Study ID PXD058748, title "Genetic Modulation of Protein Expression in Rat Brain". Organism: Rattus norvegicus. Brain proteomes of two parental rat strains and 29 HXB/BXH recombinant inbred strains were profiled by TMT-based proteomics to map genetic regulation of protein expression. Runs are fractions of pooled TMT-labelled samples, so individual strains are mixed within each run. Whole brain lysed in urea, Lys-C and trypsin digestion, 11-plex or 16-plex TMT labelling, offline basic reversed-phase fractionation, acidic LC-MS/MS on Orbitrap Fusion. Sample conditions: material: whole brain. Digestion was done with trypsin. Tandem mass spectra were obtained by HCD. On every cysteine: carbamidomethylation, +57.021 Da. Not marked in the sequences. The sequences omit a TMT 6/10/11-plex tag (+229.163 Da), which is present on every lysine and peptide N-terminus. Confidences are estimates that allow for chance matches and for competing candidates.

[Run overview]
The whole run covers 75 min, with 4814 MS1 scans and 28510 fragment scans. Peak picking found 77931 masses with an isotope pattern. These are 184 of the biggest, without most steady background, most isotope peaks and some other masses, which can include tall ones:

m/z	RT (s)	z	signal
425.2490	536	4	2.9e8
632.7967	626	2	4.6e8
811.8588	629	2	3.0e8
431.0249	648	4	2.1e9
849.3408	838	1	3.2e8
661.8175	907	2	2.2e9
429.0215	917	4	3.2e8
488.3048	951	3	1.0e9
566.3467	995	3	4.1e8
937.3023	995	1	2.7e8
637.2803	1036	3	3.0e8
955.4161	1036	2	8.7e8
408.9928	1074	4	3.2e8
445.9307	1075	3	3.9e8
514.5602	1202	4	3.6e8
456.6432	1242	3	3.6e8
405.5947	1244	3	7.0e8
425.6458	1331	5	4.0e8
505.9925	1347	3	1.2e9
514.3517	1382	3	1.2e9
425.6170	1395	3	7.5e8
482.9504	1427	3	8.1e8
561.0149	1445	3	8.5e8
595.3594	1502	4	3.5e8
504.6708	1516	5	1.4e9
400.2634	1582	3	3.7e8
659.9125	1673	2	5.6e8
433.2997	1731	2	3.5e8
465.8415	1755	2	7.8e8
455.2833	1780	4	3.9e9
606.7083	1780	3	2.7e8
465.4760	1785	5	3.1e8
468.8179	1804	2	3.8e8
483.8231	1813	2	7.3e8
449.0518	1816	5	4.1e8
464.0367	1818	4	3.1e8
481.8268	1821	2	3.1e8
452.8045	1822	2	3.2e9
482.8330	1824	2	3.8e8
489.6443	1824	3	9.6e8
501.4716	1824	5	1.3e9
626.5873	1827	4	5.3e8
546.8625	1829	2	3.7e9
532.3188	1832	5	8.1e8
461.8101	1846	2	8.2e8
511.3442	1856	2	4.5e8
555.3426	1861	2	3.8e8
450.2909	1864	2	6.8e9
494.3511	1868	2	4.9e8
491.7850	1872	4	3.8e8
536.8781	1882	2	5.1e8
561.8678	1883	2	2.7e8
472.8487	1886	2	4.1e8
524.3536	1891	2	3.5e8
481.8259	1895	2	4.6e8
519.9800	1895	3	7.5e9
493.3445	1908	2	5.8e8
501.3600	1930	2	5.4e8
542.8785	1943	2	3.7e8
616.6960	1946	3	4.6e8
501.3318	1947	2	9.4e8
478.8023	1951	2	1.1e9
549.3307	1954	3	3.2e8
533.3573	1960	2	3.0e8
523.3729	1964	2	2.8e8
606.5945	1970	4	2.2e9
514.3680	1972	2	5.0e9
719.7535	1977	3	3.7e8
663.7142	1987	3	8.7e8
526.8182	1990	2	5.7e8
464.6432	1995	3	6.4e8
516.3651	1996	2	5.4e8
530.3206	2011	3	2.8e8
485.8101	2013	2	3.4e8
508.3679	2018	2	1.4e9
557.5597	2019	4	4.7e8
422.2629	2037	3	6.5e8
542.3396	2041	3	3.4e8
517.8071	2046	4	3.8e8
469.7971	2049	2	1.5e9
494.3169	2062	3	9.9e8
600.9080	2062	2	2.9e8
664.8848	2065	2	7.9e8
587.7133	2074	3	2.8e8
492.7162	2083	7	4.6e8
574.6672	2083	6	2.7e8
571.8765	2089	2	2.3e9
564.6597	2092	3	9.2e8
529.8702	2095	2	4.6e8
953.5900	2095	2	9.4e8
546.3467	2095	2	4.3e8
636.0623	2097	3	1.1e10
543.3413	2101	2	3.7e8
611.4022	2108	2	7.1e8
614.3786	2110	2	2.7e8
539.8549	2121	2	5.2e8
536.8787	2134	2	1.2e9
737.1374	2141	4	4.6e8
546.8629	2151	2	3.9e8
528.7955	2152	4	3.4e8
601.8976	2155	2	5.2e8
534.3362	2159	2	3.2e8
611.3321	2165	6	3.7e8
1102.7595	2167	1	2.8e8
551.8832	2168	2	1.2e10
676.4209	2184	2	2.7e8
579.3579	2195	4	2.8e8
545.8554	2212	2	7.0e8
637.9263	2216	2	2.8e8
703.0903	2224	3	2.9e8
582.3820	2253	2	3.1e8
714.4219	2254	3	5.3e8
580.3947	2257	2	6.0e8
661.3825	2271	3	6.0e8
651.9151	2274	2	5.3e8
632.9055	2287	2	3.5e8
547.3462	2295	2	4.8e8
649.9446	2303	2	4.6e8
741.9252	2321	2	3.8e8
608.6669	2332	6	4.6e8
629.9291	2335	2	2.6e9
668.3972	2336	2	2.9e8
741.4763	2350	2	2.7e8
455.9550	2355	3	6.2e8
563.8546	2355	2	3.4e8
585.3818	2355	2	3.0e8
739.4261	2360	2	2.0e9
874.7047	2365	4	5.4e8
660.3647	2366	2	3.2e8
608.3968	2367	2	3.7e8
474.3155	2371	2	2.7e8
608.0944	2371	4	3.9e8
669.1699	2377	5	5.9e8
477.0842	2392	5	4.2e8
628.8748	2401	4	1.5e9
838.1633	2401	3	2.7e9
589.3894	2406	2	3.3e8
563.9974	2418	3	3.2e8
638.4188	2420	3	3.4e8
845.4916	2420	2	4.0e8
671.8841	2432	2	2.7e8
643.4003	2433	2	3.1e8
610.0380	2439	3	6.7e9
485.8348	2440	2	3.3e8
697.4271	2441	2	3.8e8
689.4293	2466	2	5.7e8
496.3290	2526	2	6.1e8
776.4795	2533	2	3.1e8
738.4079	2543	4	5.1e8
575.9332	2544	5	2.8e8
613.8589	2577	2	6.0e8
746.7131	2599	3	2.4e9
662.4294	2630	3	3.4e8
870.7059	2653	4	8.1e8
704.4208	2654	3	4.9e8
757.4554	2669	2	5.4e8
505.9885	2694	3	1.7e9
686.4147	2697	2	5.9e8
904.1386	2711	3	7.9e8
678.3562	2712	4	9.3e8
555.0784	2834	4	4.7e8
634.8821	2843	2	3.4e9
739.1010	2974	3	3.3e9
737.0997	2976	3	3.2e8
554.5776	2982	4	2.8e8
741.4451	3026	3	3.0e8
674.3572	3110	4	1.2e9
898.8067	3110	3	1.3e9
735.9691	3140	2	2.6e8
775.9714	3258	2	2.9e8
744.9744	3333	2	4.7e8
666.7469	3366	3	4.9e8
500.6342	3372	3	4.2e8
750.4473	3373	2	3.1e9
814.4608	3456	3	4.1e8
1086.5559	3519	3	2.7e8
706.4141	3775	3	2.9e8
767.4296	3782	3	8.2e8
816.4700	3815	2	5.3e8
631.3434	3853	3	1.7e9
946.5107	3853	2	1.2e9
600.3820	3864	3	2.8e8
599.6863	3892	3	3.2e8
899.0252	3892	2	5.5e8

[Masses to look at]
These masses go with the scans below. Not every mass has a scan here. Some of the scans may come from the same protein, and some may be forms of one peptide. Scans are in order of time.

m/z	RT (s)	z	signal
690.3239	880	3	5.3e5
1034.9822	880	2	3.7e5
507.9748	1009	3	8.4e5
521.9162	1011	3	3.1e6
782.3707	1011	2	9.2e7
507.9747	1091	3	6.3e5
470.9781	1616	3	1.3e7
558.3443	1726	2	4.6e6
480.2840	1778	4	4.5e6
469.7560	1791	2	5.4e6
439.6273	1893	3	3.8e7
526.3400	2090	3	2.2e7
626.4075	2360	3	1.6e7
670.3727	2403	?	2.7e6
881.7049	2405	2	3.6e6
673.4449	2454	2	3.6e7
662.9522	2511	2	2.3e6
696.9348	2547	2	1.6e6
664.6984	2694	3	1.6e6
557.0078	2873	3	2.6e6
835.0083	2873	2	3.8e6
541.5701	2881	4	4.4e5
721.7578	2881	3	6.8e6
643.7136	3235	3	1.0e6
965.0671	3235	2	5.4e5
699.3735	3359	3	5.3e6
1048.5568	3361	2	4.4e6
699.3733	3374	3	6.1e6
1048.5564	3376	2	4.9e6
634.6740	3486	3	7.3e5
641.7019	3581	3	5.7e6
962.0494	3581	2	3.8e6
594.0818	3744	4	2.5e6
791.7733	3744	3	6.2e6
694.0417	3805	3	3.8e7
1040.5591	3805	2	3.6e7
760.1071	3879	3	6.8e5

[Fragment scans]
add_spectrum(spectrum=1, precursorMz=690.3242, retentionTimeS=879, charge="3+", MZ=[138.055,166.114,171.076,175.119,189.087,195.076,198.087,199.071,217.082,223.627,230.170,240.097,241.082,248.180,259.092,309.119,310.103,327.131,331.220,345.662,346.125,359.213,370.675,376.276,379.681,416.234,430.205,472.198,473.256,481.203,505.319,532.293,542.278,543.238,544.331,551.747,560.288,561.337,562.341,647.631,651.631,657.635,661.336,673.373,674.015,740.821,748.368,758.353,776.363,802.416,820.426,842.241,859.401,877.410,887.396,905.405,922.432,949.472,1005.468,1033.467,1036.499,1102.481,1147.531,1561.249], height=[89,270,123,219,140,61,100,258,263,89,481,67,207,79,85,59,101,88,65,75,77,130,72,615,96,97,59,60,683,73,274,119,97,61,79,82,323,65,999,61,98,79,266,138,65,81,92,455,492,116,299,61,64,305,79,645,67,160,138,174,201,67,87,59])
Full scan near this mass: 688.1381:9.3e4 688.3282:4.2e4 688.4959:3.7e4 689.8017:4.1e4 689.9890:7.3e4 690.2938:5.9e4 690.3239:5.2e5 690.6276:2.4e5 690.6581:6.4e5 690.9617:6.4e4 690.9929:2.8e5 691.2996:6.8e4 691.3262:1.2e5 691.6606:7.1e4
Likeliest peptide: GEGSESEQSEEEGEK (99%)
Marked peaks: y1 = 376.276, y2 = 505.319, y3 = 562.341, y5 = 820.426, y6 = 949.472, y7 = 1036.499, b2 = 416.234, b3 = 473.256, b4 = 560.288, b6 = 776.363, b7 = 905.405, b8 = 1033.467, y3-H2O = 544.331, y4-H2O = 673.373, y5-H2O = 802.416, y8-NH3 = 1147.531, b4-H2O = 542.278, b6-H2O = 758.353, b7-H2O = 887.396, b9-H2O = 1102.481, a4 = 532.293, a6 = 748.368, a7 = 877.410, a8 = 1005.468, int. SE-CO = 189.087, int. SE-H2O = 199.071, int. SE = 217.082, int. EE-H2O = 241.082, int. EE = 259.092, int. ESE = 346.125, cleaved tag = 230.170

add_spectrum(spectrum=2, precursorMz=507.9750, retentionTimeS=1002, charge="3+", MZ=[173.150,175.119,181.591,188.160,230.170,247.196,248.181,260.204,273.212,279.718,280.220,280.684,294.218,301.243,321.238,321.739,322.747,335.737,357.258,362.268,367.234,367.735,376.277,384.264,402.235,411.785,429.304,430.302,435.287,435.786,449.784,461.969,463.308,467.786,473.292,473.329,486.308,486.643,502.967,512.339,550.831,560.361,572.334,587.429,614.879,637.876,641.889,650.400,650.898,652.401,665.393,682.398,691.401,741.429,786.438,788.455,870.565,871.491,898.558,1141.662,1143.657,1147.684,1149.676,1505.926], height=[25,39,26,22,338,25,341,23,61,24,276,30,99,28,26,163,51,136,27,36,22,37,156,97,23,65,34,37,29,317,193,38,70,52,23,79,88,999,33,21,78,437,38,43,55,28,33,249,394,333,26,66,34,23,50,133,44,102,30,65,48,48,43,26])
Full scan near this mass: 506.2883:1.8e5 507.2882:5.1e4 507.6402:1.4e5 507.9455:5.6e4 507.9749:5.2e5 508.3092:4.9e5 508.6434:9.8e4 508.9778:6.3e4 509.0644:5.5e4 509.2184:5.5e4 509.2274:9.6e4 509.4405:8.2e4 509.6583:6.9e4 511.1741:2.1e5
Likeliest peptide: KM[Oxidation]PMPSK (99%)
Marked peaks: y1 = 376.277, y2 = 463.308, y3 = 560.361, y3(2+) = 280.684, y4 = 691.401, y5 = 788.455, b1 = 587.429, b1(2+) = 294.218, b2(2+) = 367.735, y6-CH4SO = 871.491, b4-CH4SO = 898.558, parent-CH4SO(3+) = 486.643, cleaved tag = 230.170

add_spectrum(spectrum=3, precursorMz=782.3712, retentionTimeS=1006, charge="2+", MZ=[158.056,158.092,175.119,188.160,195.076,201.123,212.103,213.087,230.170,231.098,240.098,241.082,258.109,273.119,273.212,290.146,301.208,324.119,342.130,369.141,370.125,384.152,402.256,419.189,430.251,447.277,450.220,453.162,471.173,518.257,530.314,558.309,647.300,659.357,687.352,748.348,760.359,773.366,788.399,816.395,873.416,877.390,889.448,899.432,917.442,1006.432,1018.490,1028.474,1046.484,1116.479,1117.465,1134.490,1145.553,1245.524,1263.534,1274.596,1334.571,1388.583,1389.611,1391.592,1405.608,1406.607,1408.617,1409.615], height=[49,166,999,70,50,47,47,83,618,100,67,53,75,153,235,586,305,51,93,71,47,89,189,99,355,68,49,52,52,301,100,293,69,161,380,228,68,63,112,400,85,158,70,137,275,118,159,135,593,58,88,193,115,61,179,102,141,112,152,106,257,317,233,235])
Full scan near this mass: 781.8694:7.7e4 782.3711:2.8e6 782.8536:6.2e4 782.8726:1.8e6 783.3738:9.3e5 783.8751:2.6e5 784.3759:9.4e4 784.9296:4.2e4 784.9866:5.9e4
Likeliest peptide: AEQEETEVEDR (99%)
Marked peaks: y1 = 175.119, y2 = 290.146, y3 = 419.189, y4 = 518.257, y5 = 647.300, y6 = 748.348, y7 = 877.390, y8 = 1006.432, y9 = 1134.490, y10 = 1263.534, b1 = 301.208, b2 = 430.251, b3 = 558.309, b4 = 687.352, b5 = 816.395, b6 = 917.442, b7 = 1046.484, b8 = 1145.553, b9 = 1274.596, b10 = 1389.611, y1-NH3 = 158.092, y2-NH3 = 273.119, y9-H2O = 1116.479, y9-NH3 = 1117.465, y10-H2O = 1245.524, b6-H2O = 899.432, b7-H2O = 1028.474, a1 = 273.212, a2 = 402.256, a3 = 530.314, a4 = 659.357, a5 = 788.399, a6 = 889.448, a7 = 1018.490, parent-H2O(2+) = 773.366, int. ET-H2O = 213.087, int. ET = 231.098, int. EQ-H2O = 240.098, int. EQ = 258.109, cleaved tag = 230.170

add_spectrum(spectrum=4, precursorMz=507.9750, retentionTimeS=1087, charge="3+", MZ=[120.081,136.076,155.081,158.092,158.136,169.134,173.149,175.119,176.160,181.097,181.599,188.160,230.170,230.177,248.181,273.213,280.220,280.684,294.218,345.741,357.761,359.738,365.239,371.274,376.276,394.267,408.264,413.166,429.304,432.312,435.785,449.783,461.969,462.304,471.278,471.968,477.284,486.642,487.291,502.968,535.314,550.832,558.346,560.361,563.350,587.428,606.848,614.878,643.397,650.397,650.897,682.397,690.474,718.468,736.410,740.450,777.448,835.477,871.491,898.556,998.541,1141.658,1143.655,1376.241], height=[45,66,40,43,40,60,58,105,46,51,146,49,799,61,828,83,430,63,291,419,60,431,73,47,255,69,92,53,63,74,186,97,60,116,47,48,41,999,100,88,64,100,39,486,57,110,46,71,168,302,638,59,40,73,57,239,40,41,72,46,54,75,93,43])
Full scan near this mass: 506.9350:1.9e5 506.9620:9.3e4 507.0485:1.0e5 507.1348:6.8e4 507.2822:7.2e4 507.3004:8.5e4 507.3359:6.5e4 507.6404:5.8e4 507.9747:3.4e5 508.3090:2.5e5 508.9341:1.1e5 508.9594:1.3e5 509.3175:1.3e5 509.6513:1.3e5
The same precursor as scan 2. A modification may sit on another residue here, which would move the fragments between the two sites. The peaks in common include scan 2's b1, b1(2+), y1, y3 and y3(2+).
Likeliest peptide: KMPM[Oxidation]PSK (75%)
Marked peaks: y1 = 376.276, y3 = 560.361, y3(2+) = 280.684, b1 = 587.428, b1(2+) = 294.218, b2 = 718.468, b2(2+) = 359.738, b3(2+) = 408.264, y4-CH4SO = 643.397, y5-CH4SO = 740.450, y6-CH4SO = 871.491, b4-CH4SO = 898.556, a2 = 690.474, parent-CH4SO(3+) = 486.642, cleaved tag = 230.170

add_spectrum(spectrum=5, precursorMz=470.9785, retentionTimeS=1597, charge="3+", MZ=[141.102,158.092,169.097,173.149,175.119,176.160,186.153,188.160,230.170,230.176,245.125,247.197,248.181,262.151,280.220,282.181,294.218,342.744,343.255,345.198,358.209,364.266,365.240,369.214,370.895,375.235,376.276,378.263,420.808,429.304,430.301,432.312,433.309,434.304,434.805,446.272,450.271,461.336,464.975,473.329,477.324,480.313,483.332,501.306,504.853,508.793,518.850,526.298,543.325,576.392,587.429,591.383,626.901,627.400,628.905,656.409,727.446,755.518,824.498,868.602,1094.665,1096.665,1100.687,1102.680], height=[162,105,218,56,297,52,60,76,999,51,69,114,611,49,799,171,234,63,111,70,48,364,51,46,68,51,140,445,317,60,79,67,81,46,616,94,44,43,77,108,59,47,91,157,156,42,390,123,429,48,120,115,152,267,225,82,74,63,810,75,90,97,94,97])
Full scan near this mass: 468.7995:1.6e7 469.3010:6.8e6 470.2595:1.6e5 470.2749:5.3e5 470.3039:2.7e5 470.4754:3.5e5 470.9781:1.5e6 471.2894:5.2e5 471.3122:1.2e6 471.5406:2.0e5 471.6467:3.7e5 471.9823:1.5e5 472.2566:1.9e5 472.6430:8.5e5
Likeliest peptide: KPALPALSR (99%)
Marked peaks: y1 = 175.119, y2 = 262.151, y3 = 375.235, y4 = 446.272, y5 = 543.325, y6 = 656.409, y7 = 727.446, y8 = 824.498, b1 = 587.429, b1(2+) = 294.218, b2(2+) = 342.744, b3 = 755.518, b3(2+) = 378.263, b4 = 868.602, b4(2+) = 434.805, b5(2+) = 483.332, b6(2+) = 518.850, y1-NH3 = 158.092, y2-NH3 = 245.125, y3-NH3 = 358.209, y5-NH3 = 526.298, parent-H2O(3+) = 464.975, int. PAL = 282.181, int. PALS = 369.214, int. PALPA = 450.271, cleaved tag = 230.170

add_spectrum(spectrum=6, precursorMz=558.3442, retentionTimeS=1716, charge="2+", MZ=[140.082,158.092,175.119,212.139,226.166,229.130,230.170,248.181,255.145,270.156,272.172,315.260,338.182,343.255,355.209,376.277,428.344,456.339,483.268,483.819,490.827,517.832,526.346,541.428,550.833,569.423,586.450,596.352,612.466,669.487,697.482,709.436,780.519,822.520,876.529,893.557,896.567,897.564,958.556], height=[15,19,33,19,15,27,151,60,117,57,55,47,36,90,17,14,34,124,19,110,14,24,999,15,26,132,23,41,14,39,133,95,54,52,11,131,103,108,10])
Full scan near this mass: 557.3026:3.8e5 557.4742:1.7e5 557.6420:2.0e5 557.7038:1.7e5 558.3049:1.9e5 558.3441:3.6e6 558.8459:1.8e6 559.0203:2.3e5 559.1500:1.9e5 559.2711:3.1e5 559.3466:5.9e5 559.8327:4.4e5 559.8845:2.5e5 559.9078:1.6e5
Likeliest peptide: LIIQM[Oxidation]PR (60%); else LILQM[Oxidation]PR (40%)
The I/L forms fit the peaks equally well.
Marked peaks (best match): y1 = 175.119, y2 = 272.172, b1 = 343.255, b2 = 456.339, b3 = 569.423, b4 = 697.482, y1-NH3 = 158.092, y2-NH3 = 255.145, y3-CH4SO = 355.209, y4-CH4SO = 483.268, y5-CH4SO = 596.352, y6-CH4SO = 709.436, b5-CH4SO = 780.519, a1 = 315.260, a2 = 428.344, a3 = 541.428, a4 = 669.487, parent-CH4SO(2+) = 526.346, cleaved tag = 230.170

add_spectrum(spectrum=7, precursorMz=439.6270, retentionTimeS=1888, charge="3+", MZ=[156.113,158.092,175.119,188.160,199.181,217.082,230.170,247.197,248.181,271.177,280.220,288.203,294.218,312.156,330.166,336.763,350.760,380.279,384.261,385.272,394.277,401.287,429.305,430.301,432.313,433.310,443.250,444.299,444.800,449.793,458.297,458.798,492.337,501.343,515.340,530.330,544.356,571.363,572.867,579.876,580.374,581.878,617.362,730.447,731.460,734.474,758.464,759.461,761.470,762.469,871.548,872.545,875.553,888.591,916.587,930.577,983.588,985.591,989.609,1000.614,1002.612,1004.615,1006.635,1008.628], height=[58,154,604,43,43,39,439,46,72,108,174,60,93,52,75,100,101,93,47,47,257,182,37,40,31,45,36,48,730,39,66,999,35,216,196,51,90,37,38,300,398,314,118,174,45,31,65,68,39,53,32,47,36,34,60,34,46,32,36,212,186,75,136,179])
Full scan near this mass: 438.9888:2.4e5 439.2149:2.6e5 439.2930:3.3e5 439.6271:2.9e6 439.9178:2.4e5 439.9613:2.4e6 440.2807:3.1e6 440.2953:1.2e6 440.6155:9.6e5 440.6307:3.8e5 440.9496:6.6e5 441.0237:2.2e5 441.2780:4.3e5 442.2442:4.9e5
Likeliest peptide: KLSELLR (95%); else KLSELIR (5%)
The I/L forms fit the peaks equally well.
Marked peaks (best match): y1 = 175.119, y2 = 288.203, y3 = 401.287, y4 = 530.330, y5 = 617.362, y6 = 730.447, b1(2+) = 294.218, b2(2+) = 350.760, b3(2+) = 394.277, b4 = 916.587, b4(2+) = 458.798, b5(2+) = 515.340, y1-NH3 = 158.092, y2-NH3 = 271.177, y3-NH3 = 384.261, b3-H2O(2+) = 385.272, b4-H2O(2+) = 449.793, a4 = 888.591, int. LSE-H2O = 312.156, int. LSE = 330.166, int. LSEL = 443.250, cleaved tag = 230.170

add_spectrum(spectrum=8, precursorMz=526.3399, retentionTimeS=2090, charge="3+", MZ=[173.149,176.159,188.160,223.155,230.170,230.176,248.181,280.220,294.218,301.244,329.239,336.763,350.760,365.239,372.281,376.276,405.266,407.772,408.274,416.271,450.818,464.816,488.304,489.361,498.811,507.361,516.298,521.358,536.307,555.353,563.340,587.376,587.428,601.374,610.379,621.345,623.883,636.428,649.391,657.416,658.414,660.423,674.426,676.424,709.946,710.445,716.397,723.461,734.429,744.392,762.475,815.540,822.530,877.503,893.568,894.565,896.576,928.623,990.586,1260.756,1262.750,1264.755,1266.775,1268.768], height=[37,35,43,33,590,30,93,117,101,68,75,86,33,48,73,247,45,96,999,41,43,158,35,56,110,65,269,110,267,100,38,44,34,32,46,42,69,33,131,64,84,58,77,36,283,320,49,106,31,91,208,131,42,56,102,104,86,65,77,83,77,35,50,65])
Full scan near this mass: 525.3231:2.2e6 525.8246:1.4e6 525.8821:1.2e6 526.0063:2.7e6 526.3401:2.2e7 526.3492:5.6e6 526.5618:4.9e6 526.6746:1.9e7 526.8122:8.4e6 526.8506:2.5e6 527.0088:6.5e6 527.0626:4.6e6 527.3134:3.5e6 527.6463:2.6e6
Likeliest peptide: KLDLLCK (99%)
Marked peaks: y1 = 376.276, y2 = 536.307, y3 = 649.391, y4 = 762.475, y5 = 877.503, y6 = 990.586, b1 = 587.428, b1(2+) = 294.218, b2(2+) = 350.760, b3 = 815.540, b3(2+) = 408.274, b4 = 928.623, b4(2+) = 464.816, b5(2+) = 521.358, b6(2+) = 601.374, cleaved tag = 230.170

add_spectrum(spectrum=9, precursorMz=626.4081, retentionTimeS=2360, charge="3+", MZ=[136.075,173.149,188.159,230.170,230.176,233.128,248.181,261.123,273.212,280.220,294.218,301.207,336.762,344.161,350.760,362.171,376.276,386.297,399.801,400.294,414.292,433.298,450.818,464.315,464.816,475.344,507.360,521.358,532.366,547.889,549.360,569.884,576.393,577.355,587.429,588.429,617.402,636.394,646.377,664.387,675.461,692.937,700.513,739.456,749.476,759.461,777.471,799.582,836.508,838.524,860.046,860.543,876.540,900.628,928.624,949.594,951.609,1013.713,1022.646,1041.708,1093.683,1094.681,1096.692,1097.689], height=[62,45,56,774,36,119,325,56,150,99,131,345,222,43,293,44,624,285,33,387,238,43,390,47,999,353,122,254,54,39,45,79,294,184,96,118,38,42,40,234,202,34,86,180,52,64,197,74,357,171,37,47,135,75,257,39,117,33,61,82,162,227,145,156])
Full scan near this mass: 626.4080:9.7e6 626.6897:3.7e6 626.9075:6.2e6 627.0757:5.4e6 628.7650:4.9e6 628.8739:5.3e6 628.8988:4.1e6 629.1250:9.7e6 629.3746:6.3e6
Likeliest peptide: KLVELPYTVK (99%)
Marked peaks: y1 = 376.276, y2 = 475.344, y3 = 576.393, y4 = 739.456, y5 = 836.508, y6 = 949.594, b1 = 587.429, b1(2+) = 294.218, b2 = 700.513, b2(2+) = 350.760, b3 = 799.582, b3(2+) = 400.294, b4 = 928.624, b4(2+) = 464.816, b5 = 1041.708, b5(2+) = 521.358, b6(2+) = 569.884, b8-H2O(2+) = 692.937, a4 = 900.628, a5 = 1013.713, int. PY-CO = 233.128, int. PY = 261.123, int. PYT-H2O = 344.161, int. PYT = 362.171, Y immonium = 136.075, cleaved tag = 230.170

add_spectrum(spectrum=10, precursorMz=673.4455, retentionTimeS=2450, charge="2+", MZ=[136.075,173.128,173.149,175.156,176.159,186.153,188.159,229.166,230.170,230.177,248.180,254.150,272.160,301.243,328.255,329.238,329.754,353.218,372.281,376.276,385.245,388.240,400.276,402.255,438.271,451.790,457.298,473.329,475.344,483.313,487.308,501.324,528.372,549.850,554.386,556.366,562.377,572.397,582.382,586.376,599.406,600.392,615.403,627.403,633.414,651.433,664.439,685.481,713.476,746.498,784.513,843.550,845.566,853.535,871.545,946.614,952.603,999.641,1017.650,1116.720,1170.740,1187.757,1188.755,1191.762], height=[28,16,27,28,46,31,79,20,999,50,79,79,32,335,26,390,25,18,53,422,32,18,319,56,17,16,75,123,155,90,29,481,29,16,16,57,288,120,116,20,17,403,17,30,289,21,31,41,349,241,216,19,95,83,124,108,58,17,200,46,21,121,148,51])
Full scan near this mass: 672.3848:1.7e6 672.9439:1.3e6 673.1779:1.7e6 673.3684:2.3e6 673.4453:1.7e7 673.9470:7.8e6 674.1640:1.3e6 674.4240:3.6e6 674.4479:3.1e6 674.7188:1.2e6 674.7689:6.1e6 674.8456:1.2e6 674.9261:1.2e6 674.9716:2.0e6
Likeliest peptide: VATVLASVK (99%)
Marked peaks: y1 = 376.276, y2 = 475.344, y3 = 562.377, y4 = 633.414, y5 = 746.498, y6 = 845.566, y7 = 946.614, y8 = 1017.650, b1 = 329.238, b2 = 400.276, b3 = 501.324, b4 = 600.392, b5 = 713.476, b6 = 784.513, b7 = 871.545, y4-H2O = 615.403, y8-H2O = 999.641, b3-H2O = 483.313, b4-H2O = 582.382, b7-H2O = 853.535, b8-H2O = 952.603, a1 = 301.243, a2 = 372.281, a3 = 473.329, a4 = 572.397, a5 = 685.481, a7 = 843.550, parent-H2O(2+) = 664.439, int. ATV-H2O = 254.150, int. ATV = 272.160, int. ATVL = 385.245, cleaved tag = 230.170

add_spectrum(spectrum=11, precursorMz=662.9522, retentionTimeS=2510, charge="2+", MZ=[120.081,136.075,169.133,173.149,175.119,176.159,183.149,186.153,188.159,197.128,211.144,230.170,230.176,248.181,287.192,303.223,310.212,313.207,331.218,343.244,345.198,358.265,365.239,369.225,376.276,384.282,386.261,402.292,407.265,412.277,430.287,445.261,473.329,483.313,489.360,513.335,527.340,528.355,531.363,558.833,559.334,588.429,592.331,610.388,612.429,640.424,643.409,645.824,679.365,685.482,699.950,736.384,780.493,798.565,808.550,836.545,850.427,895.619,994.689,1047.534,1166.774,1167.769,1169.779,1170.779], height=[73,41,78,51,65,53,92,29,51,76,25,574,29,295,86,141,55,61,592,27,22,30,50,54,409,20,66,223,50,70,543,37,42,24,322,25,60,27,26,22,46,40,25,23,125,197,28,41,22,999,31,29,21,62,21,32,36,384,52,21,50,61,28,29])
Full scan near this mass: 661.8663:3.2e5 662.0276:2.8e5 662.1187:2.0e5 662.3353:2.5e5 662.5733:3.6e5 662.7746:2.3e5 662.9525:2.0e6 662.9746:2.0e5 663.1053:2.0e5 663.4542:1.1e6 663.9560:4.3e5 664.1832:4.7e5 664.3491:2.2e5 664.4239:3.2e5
Likeliest peptide: TVPIPVLK (99%)
Marked peaks: y1 = 376.276, y2 = 489.360, y3 = 588.429, y4 = 685.482, y4(2+) = 343.244, y5 = 798.565, y6 = 895.619, y7 = 994.689, b1 = 331.218, b2 = 430.287, b3 = 527.340, b4 = 640.424, b6 = 836.545, y1-H2O = 358.265, b2-H2O = 412.277, a1 = 303.223, a2 = 402.292, a4 = 612.429, a6 = 808.550, int. VP-CO = 169.133, int. PI-CO = 183.149, int. VP = 197.128, int. PI = 211.144, int. VPI = 310.212, int. VPIP = 407.265, cleaved tag = 230.170

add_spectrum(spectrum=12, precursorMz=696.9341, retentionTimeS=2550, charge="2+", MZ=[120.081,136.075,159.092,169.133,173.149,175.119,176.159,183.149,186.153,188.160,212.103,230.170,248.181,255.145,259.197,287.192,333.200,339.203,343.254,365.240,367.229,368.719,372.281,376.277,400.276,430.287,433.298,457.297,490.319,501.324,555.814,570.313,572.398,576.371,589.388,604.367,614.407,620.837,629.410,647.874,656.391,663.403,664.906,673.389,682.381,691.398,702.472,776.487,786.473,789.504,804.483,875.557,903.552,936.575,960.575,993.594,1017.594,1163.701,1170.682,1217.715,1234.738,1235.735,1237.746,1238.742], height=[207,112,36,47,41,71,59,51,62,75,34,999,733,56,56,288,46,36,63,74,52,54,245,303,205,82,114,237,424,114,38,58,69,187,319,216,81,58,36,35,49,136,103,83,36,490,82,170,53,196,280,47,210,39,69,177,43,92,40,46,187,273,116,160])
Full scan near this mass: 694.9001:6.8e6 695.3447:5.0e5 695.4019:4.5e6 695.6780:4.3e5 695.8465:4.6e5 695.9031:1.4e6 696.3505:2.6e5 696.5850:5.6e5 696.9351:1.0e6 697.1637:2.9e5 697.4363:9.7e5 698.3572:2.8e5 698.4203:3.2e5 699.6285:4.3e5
Likeliest peptide: GLGFSIVGGK (99%)
Marked peaks: y1 = 376.277, y2 = 433.298, y3 = 490.319, y4 = 589.388, y5 = 702.472, y6 = 789.504, y7 = 936.575, y8 = 993.594, b1 = 287.192, b2 = 400.276, b3 = 457.297, b4 = 604.367, b5 = 691.398, b6 = 804.483, b7 = 903.552, b8 = 960.575, b9 = 1017.594, b5-H2O = 673.389, b6-H2O = 786.473, a1 = 259.197, a2 = 372.281, a4 = 576.371, a5 = 663.403, a6 = 776.487, a7 = 875.557, F immonium = 120.081, cleaved tag = 230.170

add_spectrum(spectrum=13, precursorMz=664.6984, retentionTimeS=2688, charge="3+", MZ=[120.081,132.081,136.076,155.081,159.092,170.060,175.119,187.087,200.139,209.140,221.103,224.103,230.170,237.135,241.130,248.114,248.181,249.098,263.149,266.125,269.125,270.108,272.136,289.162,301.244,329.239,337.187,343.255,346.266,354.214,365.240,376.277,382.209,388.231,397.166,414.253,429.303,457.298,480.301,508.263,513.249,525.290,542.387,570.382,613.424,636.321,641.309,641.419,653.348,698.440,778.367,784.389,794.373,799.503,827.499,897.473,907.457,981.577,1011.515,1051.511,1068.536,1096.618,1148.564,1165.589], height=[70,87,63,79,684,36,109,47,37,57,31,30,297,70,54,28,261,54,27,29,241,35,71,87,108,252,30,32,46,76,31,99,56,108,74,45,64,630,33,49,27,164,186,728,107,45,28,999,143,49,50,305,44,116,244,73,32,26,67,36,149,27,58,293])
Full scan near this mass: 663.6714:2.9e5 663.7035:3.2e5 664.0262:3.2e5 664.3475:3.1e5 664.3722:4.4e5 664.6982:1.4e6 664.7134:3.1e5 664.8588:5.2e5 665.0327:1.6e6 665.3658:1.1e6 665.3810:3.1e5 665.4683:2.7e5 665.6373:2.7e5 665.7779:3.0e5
Likeliest peptide: VQLAWPGNIMQHVNR (99%)
Marked peaks: y1 = 175.119, y2 = 289.162, y3 = 388.231, y4 = 525.290, y4(2+) = 263.149, y5 = 653.348, y6 = 784.389, y7 = 897.473, y8 = 1011.515, y9 = 1068.536, y10 = 1165.589, b1 = 329.239, b2 = 457.298, b3 = 570.382, b4 = 641.419, b5 = 827.499, b7 = 981.577, y2-NH3 = 272.136, y4-NH3 = 508.263, y5-NH3 = 636.321, y9-NH3 = 1051.511, y10-NH3 = 1148.564, a1 = 301.244, a2 = 429.303, a3 = 542.387, a4 = 613.424, a5 = 799.503, int. PG = 155.081, int. HV-CO = 209.140, int. HV = 237.135, int. QH = 266.125, int. PGN = 269.125, int. PGNI = 382.209, int. MQH = 397.166, int. PGNIM = 513.249, int. PGNIMQ = 641.309, W immonium = 159.092, cleaved tag = 230.170

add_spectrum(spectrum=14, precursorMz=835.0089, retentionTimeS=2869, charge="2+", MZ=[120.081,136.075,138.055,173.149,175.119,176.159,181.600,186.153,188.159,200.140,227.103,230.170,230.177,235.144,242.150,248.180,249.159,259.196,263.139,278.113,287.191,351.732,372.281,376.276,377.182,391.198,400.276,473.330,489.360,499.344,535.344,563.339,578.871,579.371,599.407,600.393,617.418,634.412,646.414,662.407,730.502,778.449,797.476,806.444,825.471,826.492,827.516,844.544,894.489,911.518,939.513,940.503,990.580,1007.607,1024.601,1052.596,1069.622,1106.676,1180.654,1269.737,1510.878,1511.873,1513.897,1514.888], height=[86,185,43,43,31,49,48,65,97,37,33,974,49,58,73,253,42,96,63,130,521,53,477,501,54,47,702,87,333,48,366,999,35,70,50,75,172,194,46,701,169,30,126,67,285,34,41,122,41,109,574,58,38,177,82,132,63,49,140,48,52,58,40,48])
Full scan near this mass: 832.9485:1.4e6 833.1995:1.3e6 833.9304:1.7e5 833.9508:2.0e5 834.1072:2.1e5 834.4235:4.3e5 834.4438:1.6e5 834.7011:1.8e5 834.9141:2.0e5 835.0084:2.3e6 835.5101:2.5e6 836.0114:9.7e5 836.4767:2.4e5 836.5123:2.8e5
Likeliest peptide: GLYVYNLQLK (99%)
Marked peaks: y1 = 376.276, y2 = 489.360, y3 = 617.418, y4 = 730.502, y5 = 844.544, y6 = 1007.607, y7 = 1106.676, y8 = 1269.737, b1 = 287.191, b2 = 400.276, b3 = 563.339, b4 = 662.407, b5 = 825.471, b6 = 939.513, b7 = 1052.596, b8 = 1180.654, y3-H2O = 599.407, y3-NH3 = 600.393, y5-NH3 = 827.516, y6-NH3 = 990.580, a1 = 259.196, a2 = 372.281, a3 = 535.344, a4 = 634.412, a5 = 797.476, a6 = 911.518, a7 = 1024.601, parent-NH3(2+) = 826.492, int. YV-CO = 235.144, int. LQ = 242.150, int. YV = 263.139, int. YN = 278.113, int. VYN = 377.182, int. YNL = 391.198, Y immonium = 136.075, cleaved tag = 230.170

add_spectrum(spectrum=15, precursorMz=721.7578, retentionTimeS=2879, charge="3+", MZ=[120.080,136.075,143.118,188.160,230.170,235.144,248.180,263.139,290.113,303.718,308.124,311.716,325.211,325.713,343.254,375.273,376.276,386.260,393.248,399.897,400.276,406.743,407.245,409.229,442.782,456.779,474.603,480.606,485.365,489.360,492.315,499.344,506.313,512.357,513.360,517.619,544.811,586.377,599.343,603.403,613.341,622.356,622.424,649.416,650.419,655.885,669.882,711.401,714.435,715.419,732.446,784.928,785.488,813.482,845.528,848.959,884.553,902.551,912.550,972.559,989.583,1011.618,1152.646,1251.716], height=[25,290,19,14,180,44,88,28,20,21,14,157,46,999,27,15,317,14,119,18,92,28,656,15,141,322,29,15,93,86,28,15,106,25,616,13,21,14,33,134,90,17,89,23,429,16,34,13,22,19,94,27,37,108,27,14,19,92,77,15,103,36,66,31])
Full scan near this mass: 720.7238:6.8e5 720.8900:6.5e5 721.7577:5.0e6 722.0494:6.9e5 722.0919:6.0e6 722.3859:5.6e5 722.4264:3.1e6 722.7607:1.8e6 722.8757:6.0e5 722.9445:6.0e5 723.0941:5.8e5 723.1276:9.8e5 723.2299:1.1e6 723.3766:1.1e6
Likeliest peptide: LGLHYVVYSGLENIK (99%)
Marked peaks: y1 = 376.276, y2 = 489.360, y3 = 603.403, y4 = 732.446, y5 = 845.528, y6 = 902.551, y7 = 989.583, y8 = 1152.646, y9 = 1251.716, b1 = 343.254, b2 = 400.276, b3 = 513.360, b4 = 650.419, b4(2+) = 325.713, b5 = 813.482, b5(2+) = 407.245, b6 = 912.550, b6(2+) = 456.779, b7 = 1011.618, b7(2+) = 506.313, y3-NH3 = 586.377, y4-H2O = 714.435, y4-NH3 = 715.419, y7-NH3 = 972.559, b9-H2O(2+) = 622.356, a3 = 485.365, a4 = 622.424, a5 = 785.488, a6 = 884.553, int. YV-CO = 235.144, int. YV = 263.139, int. YSG-H2O = 290.113, int. YSG = 308.124, Y immonium = 136.075, cleaved tag = 230.170

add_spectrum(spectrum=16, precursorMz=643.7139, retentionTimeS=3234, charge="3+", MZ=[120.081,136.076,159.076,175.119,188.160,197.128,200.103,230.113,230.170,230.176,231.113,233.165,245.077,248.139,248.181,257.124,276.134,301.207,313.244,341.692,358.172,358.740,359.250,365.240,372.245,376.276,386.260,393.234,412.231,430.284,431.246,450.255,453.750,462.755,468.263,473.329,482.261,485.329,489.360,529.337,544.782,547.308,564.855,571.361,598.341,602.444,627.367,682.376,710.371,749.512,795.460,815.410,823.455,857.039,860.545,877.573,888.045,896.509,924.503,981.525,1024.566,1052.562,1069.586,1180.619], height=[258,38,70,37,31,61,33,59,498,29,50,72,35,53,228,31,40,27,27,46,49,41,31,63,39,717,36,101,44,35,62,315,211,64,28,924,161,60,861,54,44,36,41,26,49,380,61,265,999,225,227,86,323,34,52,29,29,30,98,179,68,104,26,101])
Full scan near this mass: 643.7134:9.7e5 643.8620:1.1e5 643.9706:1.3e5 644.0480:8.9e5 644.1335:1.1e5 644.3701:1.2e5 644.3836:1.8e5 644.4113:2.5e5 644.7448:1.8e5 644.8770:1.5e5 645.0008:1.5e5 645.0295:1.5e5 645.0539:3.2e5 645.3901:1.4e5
Likeliest peptide: YGPYITGAQFILK (99%)
Marked peaks: y1 = 376.276, y2 = 489.360, y3 = 602.444, y4 = 749.512, y5 = 877.573, b1 = 393.234, b2 = 450.255, b3 = 547.308, b4 = 710.371, b5 = 823.455, b6 = 924.503, b7 = 981.525, b8 = 1052.562, b9 = 1180.619, y1-NH3 = 359.250, y5-NH3 = 860.545, a1 = 365.240, a4 = 682.376, a5 = 795.460, a6 = 896.509, a8 = 1024.566, int. TG = 159.076, int. AQ = 200.103, int. TGA = 230.113, int. QF-CO = 248.139, int. GAQ = 257.124, int. QF = 276.134, int. TGAQ = 358.172, F immonium = 120.081, Y immonium = 136.076, cleaved tag = 230.170

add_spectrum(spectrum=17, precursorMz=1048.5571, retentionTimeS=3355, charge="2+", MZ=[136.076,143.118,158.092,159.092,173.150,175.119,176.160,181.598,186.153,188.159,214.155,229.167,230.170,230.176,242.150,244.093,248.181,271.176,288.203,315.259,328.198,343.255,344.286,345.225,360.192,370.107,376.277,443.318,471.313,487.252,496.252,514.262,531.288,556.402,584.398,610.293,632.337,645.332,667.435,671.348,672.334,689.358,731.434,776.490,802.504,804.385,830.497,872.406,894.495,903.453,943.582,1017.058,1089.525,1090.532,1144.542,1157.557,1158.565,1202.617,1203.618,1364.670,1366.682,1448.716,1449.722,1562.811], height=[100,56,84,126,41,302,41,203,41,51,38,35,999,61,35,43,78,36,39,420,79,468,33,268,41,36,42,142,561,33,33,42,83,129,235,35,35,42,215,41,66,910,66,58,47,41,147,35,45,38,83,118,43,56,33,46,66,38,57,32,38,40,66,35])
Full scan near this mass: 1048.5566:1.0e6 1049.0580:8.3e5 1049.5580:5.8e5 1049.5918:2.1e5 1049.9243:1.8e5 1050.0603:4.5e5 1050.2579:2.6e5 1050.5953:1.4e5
Likeliest peptide: IQLM[Oxidation]YIWVDGTGEGLR (99%)
Marked peaks: y1 = 175.119, y2 = 288.203, y3 = 345.225, y5 = 531.288, y6 = 632.337, y7 = 689.358, y8 = 804.385, y9 = 903.453, y10 = 1089.525, y11 = 1202.617, b1 = 343.255, b2 = 471.313, b3 = 584.398, b4 = 731.434, b5 = 894.495, y1-NH3 = 158.092, y2-NH3 = 271.176, y3-NH3 = 328.198, y5-NH3 = 514.262, y7-H2O = 671.348, y7-NH3 = 672.334, y13-CH4SO = 1448.716, b4-CH4SO = 667.435, b5-CH4SO = 830.497, b6-CH4SO = 943.582, a1 = 315.259, a2 = 443.318, a3 = 556.402, int. QL-CO = 214.155, int. QL = 242.150, int. GEG = 244.093, Y immonium = 136.076, W immonium = 159.092, cleaved tag = 230.170, y10 M+1 = 1090.532, y13-CH4SO M+1 = 1449.722

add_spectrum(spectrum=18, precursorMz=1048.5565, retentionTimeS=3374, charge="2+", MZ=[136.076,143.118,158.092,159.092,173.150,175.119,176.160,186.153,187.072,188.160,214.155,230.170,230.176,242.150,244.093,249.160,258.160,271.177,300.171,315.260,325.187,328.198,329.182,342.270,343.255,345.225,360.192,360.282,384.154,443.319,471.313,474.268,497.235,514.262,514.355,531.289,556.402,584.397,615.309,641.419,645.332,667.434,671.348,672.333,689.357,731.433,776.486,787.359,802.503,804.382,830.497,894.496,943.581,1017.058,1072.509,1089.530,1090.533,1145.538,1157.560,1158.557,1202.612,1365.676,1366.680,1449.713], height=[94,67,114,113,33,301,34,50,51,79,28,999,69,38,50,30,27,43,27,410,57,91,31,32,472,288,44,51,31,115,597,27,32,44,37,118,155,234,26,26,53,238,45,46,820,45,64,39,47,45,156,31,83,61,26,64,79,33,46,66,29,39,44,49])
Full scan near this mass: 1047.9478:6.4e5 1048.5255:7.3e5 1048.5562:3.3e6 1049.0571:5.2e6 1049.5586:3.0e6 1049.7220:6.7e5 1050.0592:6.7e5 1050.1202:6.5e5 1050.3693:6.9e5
Same precursor as scan 17 and at about the same time. Recurring here: scan 17's b5, y1, y3, y5, y7, y8, y10 and y11.
Likeliest peptide: IQLM[Oxidation]YIWVDGTGEGLR (99%)
Marked peaks: y1 = 175.119, y3 = 345.225, y4 = 474.268, y5 = 531.289, y7 = 689.357, y8 = 804.382, y10 = 1089.530, y11 = 1202.612, y12 = 1365.676, b1 = 343.255, b2 = 471.313, b3 = 584.397, b4 = 731.433, b5 = 894.496, y1-NH3 = 158.092, y2-NH3 = 271.177, y3-NH3 = 328.198, y5-NH3 = 514.262, y6-NH3 = 615.309, y7-H2O = 671.348, y7-NH3 = 672.333, y8-NH3 = 787.359, y10-NH3 = 1072.509, b4-CH4SO = 667.434, b5-CH4SO = 830.497, b6-CH4SO = 943.581, a1 = 315.260, a2 = 443.319, a3 = 556.402, int. GE = 187.072, int. QL-CO = 214.155, int. QL = 242.150, int. GEG = 244.093, int. IW = 300.171, Y immonium = 136.076, W immonium = 159.092, cleaved tag = 230.170, y10 M+1 = 1090.533, y12 M+1 = 1366.680

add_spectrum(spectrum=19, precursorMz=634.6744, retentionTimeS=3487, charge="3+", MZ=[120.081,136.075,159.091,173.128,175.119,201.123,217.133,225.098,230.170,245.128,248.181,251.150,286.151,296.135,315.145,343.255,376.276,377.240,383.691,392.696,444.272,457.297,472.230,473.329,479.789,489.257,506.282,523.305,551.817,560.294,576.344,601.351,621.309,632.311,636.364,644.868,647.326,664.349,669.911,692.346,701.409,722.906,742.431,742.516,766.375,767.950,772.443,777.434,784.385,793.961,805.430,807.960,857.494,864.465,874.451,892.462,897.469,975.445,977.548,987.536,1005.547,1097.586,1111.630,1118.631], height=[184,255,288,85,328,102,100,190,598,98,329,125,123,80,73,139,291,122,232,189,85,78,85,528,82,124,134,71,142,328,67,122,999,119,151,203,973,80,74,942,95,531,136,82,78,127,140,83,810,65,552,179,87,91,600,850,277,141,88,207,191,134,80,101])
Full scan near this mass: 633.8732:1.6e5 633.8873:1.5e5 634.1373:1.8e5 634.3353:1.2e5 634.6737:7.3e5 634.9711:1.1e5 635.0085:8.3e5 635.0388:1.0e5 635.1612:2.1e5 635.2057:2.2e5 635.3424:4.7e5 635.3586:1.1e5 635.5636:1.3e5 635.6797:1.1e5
Likeliest peptide: FEDALSLIHSAWQR (99%)
Marked peaks: y1 = 175.119, y3 = 489.257, y4 = 560.294, y5 = 647.326, y6 = 784.385, y6(2+) = 392.696, y7 = 897.469, y9 = 1097.586, b1 = 377.240, b2 = 506.282, b3 = 621.309, b4 = 692.346, b5 = 805.430, b6 = 892.462, b7 = 1005.547, b8 = 1118.631, y2-NH3 = 286.151, y3-NH3 = 472.230, y6-H2O = 766.375, y6-H2O(2+) = 383.691, b6-H2O = 874.451, b7-H2O = 987.536, a4 = 664.349, a5 = 777.434, a6 = 864.465, a7 = 977.548, int. LS-CO = 173.128, int. LS = 201.123, int. HS = 225.098, int. IH = 251.150, int. HSA = 296.135, int. WQ = 315.145, F immonium = 120.081, W immonium = 159.091, cleaved tag = 230.170

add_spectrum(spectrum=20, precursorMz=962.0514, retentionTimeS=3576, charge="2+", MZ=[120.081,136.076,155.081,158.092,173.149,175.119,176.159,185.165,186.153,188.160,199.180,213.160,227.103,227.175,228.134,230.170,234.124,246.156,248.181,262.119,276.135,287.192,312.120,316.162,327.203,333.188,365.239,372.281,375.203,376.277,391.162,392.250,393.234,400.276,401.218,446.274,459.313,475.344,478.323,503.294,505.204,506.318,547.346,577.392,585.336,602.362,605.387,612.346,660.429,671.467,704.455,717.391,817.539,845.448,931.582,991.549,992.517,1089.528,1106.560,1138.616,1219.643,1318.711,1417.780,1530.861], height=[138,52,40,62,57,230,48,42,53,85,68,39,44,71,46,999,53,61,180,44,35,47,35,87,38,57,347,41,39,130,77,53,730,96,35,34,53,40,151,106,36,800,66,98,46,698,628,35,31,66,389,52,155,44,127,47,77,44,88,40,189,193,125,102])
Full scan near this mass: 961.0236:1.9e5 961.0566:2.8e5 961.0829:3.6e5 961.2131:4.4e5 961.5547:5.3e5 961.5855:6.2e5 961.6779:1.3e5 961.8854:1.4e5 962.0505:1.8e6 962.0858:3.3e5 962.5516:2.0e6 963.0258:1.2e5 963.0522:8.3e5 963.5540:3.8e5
Likeliest peptide: YLVVLNFQDVGLSAR (99%)
Marked peaks: y1 = 175.119, y2 = 246.156, y3 = 333.188, y4 = 446.274, y5 = 503.294, y6 = 602.362, y7 = 717.391, y8 = 845.448, y9 = 992.517, y10 = 1106.560, y11 = 1219.643, y12 = 1318.711, y13 = 1417.780, y14 = 1530.861, b1 = 393.234, b2 = 506.318, b3 = 605.387, b4 = 704.455, b5 = 817.539, b6 = 931.582, y1-NH3 = 158.092, y3-NH3 = 316.162, y6-NH3 = 585.336, y10-NH3 = 1089.528, a1 = 365.239, a2 = 478.323, a3 = 577.392, int. LV-CO = 185.165, int. LV = 213.160, int. LN = 228.134, int. NF-CO = 234.124, int. NF = 262.119, int. FQ = 276.135, int. VLN = 327.203, int. LNF = 375.203, int. FQD = 391.162, int. NFQD = 505.204, F immonium = 120.081, Y immonium = 136.076, cleaved tag = 230.170

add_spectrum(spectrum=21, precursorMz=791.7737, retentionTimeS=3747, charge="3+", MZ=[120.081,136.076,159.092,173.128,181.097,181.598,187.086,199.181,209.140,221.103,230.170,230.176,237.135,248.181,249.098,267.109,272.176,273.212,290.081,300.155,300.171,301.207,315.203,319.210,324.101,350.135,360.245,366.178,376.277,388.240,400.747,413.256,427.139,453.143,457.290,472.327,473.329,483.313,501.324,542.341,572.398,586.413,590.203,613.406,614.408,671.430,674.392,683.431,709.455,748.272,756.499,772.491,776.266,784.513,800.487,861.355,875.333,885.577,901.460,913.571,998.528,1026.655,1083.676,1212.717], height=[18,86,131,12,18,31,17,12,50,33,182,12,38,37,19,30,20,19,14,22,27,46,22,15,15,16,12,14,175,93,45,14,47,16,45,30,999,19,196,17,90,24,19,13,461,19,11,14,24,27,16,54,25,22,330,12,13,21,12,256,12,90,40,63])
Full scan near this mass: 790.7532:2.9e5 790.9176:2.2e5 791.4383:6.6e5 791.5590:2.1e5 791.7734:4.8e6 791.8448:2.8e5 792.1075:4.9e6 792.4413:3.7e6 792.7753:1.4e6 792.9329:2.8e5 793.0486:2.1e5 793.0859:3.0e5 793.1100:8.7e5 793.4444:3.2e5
Likeliest peptide: ASILWLIGEYCEHVPK (99%)
Marked peaks: y1 = 376.277, y2 = 473.329, y3 = 572.398, y4 = 709.455, y6 = 998.528, b1 = 301.207, b2 = 388.240, b3 = 501.324, b4 = 614.408, b5 = 800.487, b6 = 913.571, b7 = 1026.655, b8 = 1083.676, b9 = 1212.717, b13(2+) = 901.460, b3-H2O = 483.313, a1 = 273.212, a2 = 360.245, a4 = 586.413, a5 = 772.491, a6 = 885.577, int. HV-CO = 209.140, int. HV = 237.135, int. EH-H2O = 249.098, int. EH = 267.109, int. LW-CO = 272.176, int. CE = 290.081, int. IGE = 300.155, int. LW = 300.171, int. YC = 324.101, int. GEY = 350.135, int. EHV = 366.178, int. ILW = 413.256, int. CEH = 427.139, int. EYC = 453.143, int. YCEH = 590.203, Y immonium = 136.076, W immonium = 159.092, cleaved tag = 230.170

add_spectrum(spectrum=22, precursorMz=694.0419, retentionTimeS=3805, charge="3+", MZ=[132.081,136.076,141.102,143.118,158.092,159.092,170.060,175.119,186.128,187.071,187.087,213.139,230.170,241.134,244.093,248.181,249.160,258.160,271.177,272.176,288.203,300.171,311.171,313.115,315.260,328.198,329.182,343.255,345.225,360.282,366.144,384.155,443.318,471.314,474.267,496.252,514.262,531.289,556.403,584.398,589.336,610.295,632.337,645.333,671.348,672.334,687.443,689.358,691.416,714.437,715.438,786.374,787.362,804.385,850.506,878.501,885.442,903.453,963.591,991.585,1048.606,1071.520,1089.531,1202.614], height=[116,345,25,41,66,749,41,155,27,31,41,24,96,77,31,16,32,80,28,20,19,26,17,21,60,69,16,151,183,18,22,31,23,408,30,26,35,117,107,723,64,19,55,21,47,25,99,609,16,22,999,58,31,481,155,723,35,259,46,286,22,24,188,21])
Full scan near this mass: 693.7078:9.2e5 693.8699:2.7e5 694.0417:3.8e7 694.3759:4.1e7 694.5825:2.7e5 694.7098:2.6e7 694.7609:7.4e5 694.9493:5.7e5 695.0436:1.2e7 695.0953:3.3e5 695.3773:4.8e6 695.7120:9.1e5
Relative to scan 18, this peptide measures about 15.99 Da lighter. Shared peaks include scan 18's y1, y3, y4, y5, y7, y8, y10 and y11. Moved by the same mass: scan 18's b4 to 715.438, b5 to 878.501.
Likeliest peptide: IQLMYIWVDGTGEGLR (99%)
Marked peaks: y1 = 175.119, y2 = 288.203, y3 = 345.225, y4 = 474.267, y5 = 531.289, y6 = 632.337, y7 = 689.358, y8 = 804.385, y9 = 903.453, y10 = 1089.531, y11 = 1202.614, b1 = 343.255, b2 = 471.314, b3 = 584.398, b4 = 715.438, b5 = 878.501, b6 = 991.585, y1-NH3 = 158.092, y2-NH3 = 271.177, y3-NH3 = 328.198, y5-NH3 = 514.262, y7-H2O = 671.348, y7-NH3 = 672.334, y8-H2O = 786.374, y8-NH3 = 787.362, y9-H2O = 885.442, y10-H2O = 1071.520, a1 = 315.260, a2 = 443.318, a3 = 556.403, a4 = 687.443, a5 = 850.506, a6 = 963.591, int. GE = 187.071, int. GEG = 244.093, int. IW-CO = 272.176, int. IW = 300.171, Y immonium = 136.076, W immonium = 159.092, cleaved tag = 230.170

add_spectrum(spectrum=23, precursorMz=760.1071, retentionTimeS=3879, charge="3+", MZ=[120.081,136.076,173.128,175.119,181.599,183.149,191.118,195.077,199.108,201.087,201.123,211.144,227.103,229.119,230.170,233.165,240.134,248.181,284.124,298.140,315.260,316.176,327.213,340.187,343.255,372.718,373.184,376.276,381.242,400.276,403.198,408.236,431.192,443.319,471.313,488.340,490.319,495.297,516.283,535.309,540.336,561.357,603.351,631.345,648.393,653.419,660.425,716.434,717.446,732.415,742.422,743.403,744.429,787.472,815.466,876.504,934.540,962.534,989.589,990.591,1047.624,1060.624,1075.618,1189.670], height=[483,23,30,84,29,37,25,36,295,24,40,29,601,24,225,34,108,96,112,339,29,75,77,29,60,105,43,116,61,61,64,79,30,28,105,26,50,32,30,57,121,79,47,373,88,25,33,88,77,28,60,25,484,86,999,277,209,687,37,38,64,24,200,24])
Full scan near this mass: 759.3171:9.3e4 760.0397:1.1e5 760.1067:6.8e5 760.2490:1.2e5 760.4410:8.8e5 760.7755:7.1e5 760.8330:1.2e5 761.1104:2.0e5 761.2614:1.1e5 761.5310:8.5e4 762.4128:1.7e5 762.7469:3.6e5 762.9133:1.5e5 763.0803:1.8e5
Likeliest peptide: GTFLLDLAETSLAGVANK (99%)
Marked peaks: y1 = 376.276, y2 = 490.319, y3 = 561.357, y4 = 660.425, y5 = 717.446, b3 = 535.309, b4 = 648.393, b6 = 876.504, b7 = 989.589, b8 = 1060.624, b9 = 1189.670, F immonium = 120.081, cleaved tag = 230.170, b7 M+1 = 990.591

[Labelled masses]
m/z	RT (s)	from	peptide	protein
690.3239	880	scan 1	GEGSESEQSEEEGEK	Ap3b2
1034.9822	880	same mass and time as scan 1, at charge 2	GEGSESEQSEEEGEK	Ap3b2
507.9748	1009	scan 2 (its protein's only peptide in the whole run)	KM[Oxidation]PMPSK	Dip2a (rests on one peptide)
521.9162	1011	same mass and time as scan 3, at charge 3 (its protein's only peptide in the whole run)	AEQEETEVEDR	Pip4k2b (rests on one peptide)
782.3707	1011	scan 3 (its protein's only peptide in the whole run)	AEQEETEVEDR	Pip4k2b (rests on one peptide)
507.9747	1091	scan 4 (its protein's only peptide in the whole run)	KMPM[Oxidation]PSK (uncertain)	Dip2a, if the peptide is right (rests on one peptide)
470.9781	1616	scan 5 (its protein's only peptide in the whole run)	KPALPALSR	Mtfr1l (rests on one peptide)
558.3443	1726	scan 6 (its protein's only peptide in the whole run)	LIIQM[Oxidation]PR (I or L uncertain)	Cyld (or a close relative) (rests on one peptide)
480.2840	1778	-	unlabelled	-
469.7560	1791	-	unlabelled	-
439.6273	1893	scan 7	KLSELLR	Hsp90aa1
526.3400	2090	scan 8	KLDLLCK	Wdr41
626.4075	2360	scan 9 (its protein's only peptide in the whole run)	KLVELPYTVK	Osgep (rests on one peptide)
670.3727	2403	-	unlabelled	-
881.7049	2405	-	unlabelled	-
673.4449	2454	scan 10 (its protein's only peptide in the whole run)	VATVLASVK	Caskin1 (rests on one peptide)
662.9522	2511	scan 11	TVPIPVLK	Trmt5
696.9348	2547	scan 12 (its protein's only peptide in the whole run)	GLGFSIVGGK	Il16 (rests on one peptide)
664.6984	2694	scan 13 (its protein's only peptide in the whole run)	VQLAWPGNIMQHVNR	St8sia3 (rests on one peptide)
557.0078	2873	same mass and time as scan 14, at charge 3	GLYVYNLQLK	Wdr41
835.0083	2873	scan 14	GLYVYNLQLK	Wdr41
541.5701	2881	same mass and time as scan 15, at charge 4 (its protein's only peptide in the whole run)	LGLHYVVYSGLENIK	Nmral1 (rests on one peptide)
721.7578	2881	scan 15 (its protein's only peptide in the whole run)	LGLHYVVYSGLENIK	Nmral1 (rests on one peptide)
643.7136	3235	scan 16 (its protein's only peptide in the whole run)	YGPYITGAQFILK	Dmac2 (rests on one peptide)
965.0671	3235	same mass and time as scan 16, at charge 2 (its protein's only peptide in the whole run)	YGPYITGAQFILK	Dmac2 (rests on one peptide)
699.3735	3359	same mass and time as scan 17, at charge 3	IQLM[Oxidation]YIWVDGTGEGLR	Glul
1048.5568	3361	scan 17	IQLM[Oxidation]YIWVDGTGEGLR	Glul
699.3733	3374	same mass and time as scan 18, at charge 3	IQLM[Oxidation]YIWVDGTGEGLR	Glul
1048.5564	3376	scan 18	IQLM[Oxidation]YIWVDGTGEGLR	Glul
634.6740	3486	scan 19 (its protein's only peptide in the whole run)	FEDALSLIHSAWQR	Plekhm2 (rests on one peptide)
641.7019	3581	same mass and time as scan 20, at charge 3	YLVVLNFQDVGLSAR	Slc3a2
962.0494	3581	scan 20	YLVVLNFQDVGLSAR	Slc3a2
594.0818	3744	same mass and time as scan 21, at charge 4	ASILWLIGEYCEHVPK	Ap3b2
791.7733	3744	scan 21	ASILWLIGEYCEHVPK	Ap3b2
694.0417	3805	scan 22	IQLMYIWVDGTGEGLR	Glul
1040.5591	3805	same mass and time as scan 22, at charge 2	IQLMYIWVDGTGEGLR	Glul
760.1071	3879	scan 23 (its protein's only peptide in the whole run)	GTFLLDLAETSLAGVANK	Slc4a1 (rests on one peptide)

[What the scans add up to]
- Scans 1 and 21: 2 peptides of AP-3 complex subunit beta (Ap3b2, A0ABK0LE23). These scans cover residues 545-560 and 771-785 of its 1125 residues.
- Scans 8 and 14: 2 peptides of WD repeat-containing protein 41 (Wdr41, B2RYI7). These scans cover residues 161-167 and 303-312 of its 460 residues.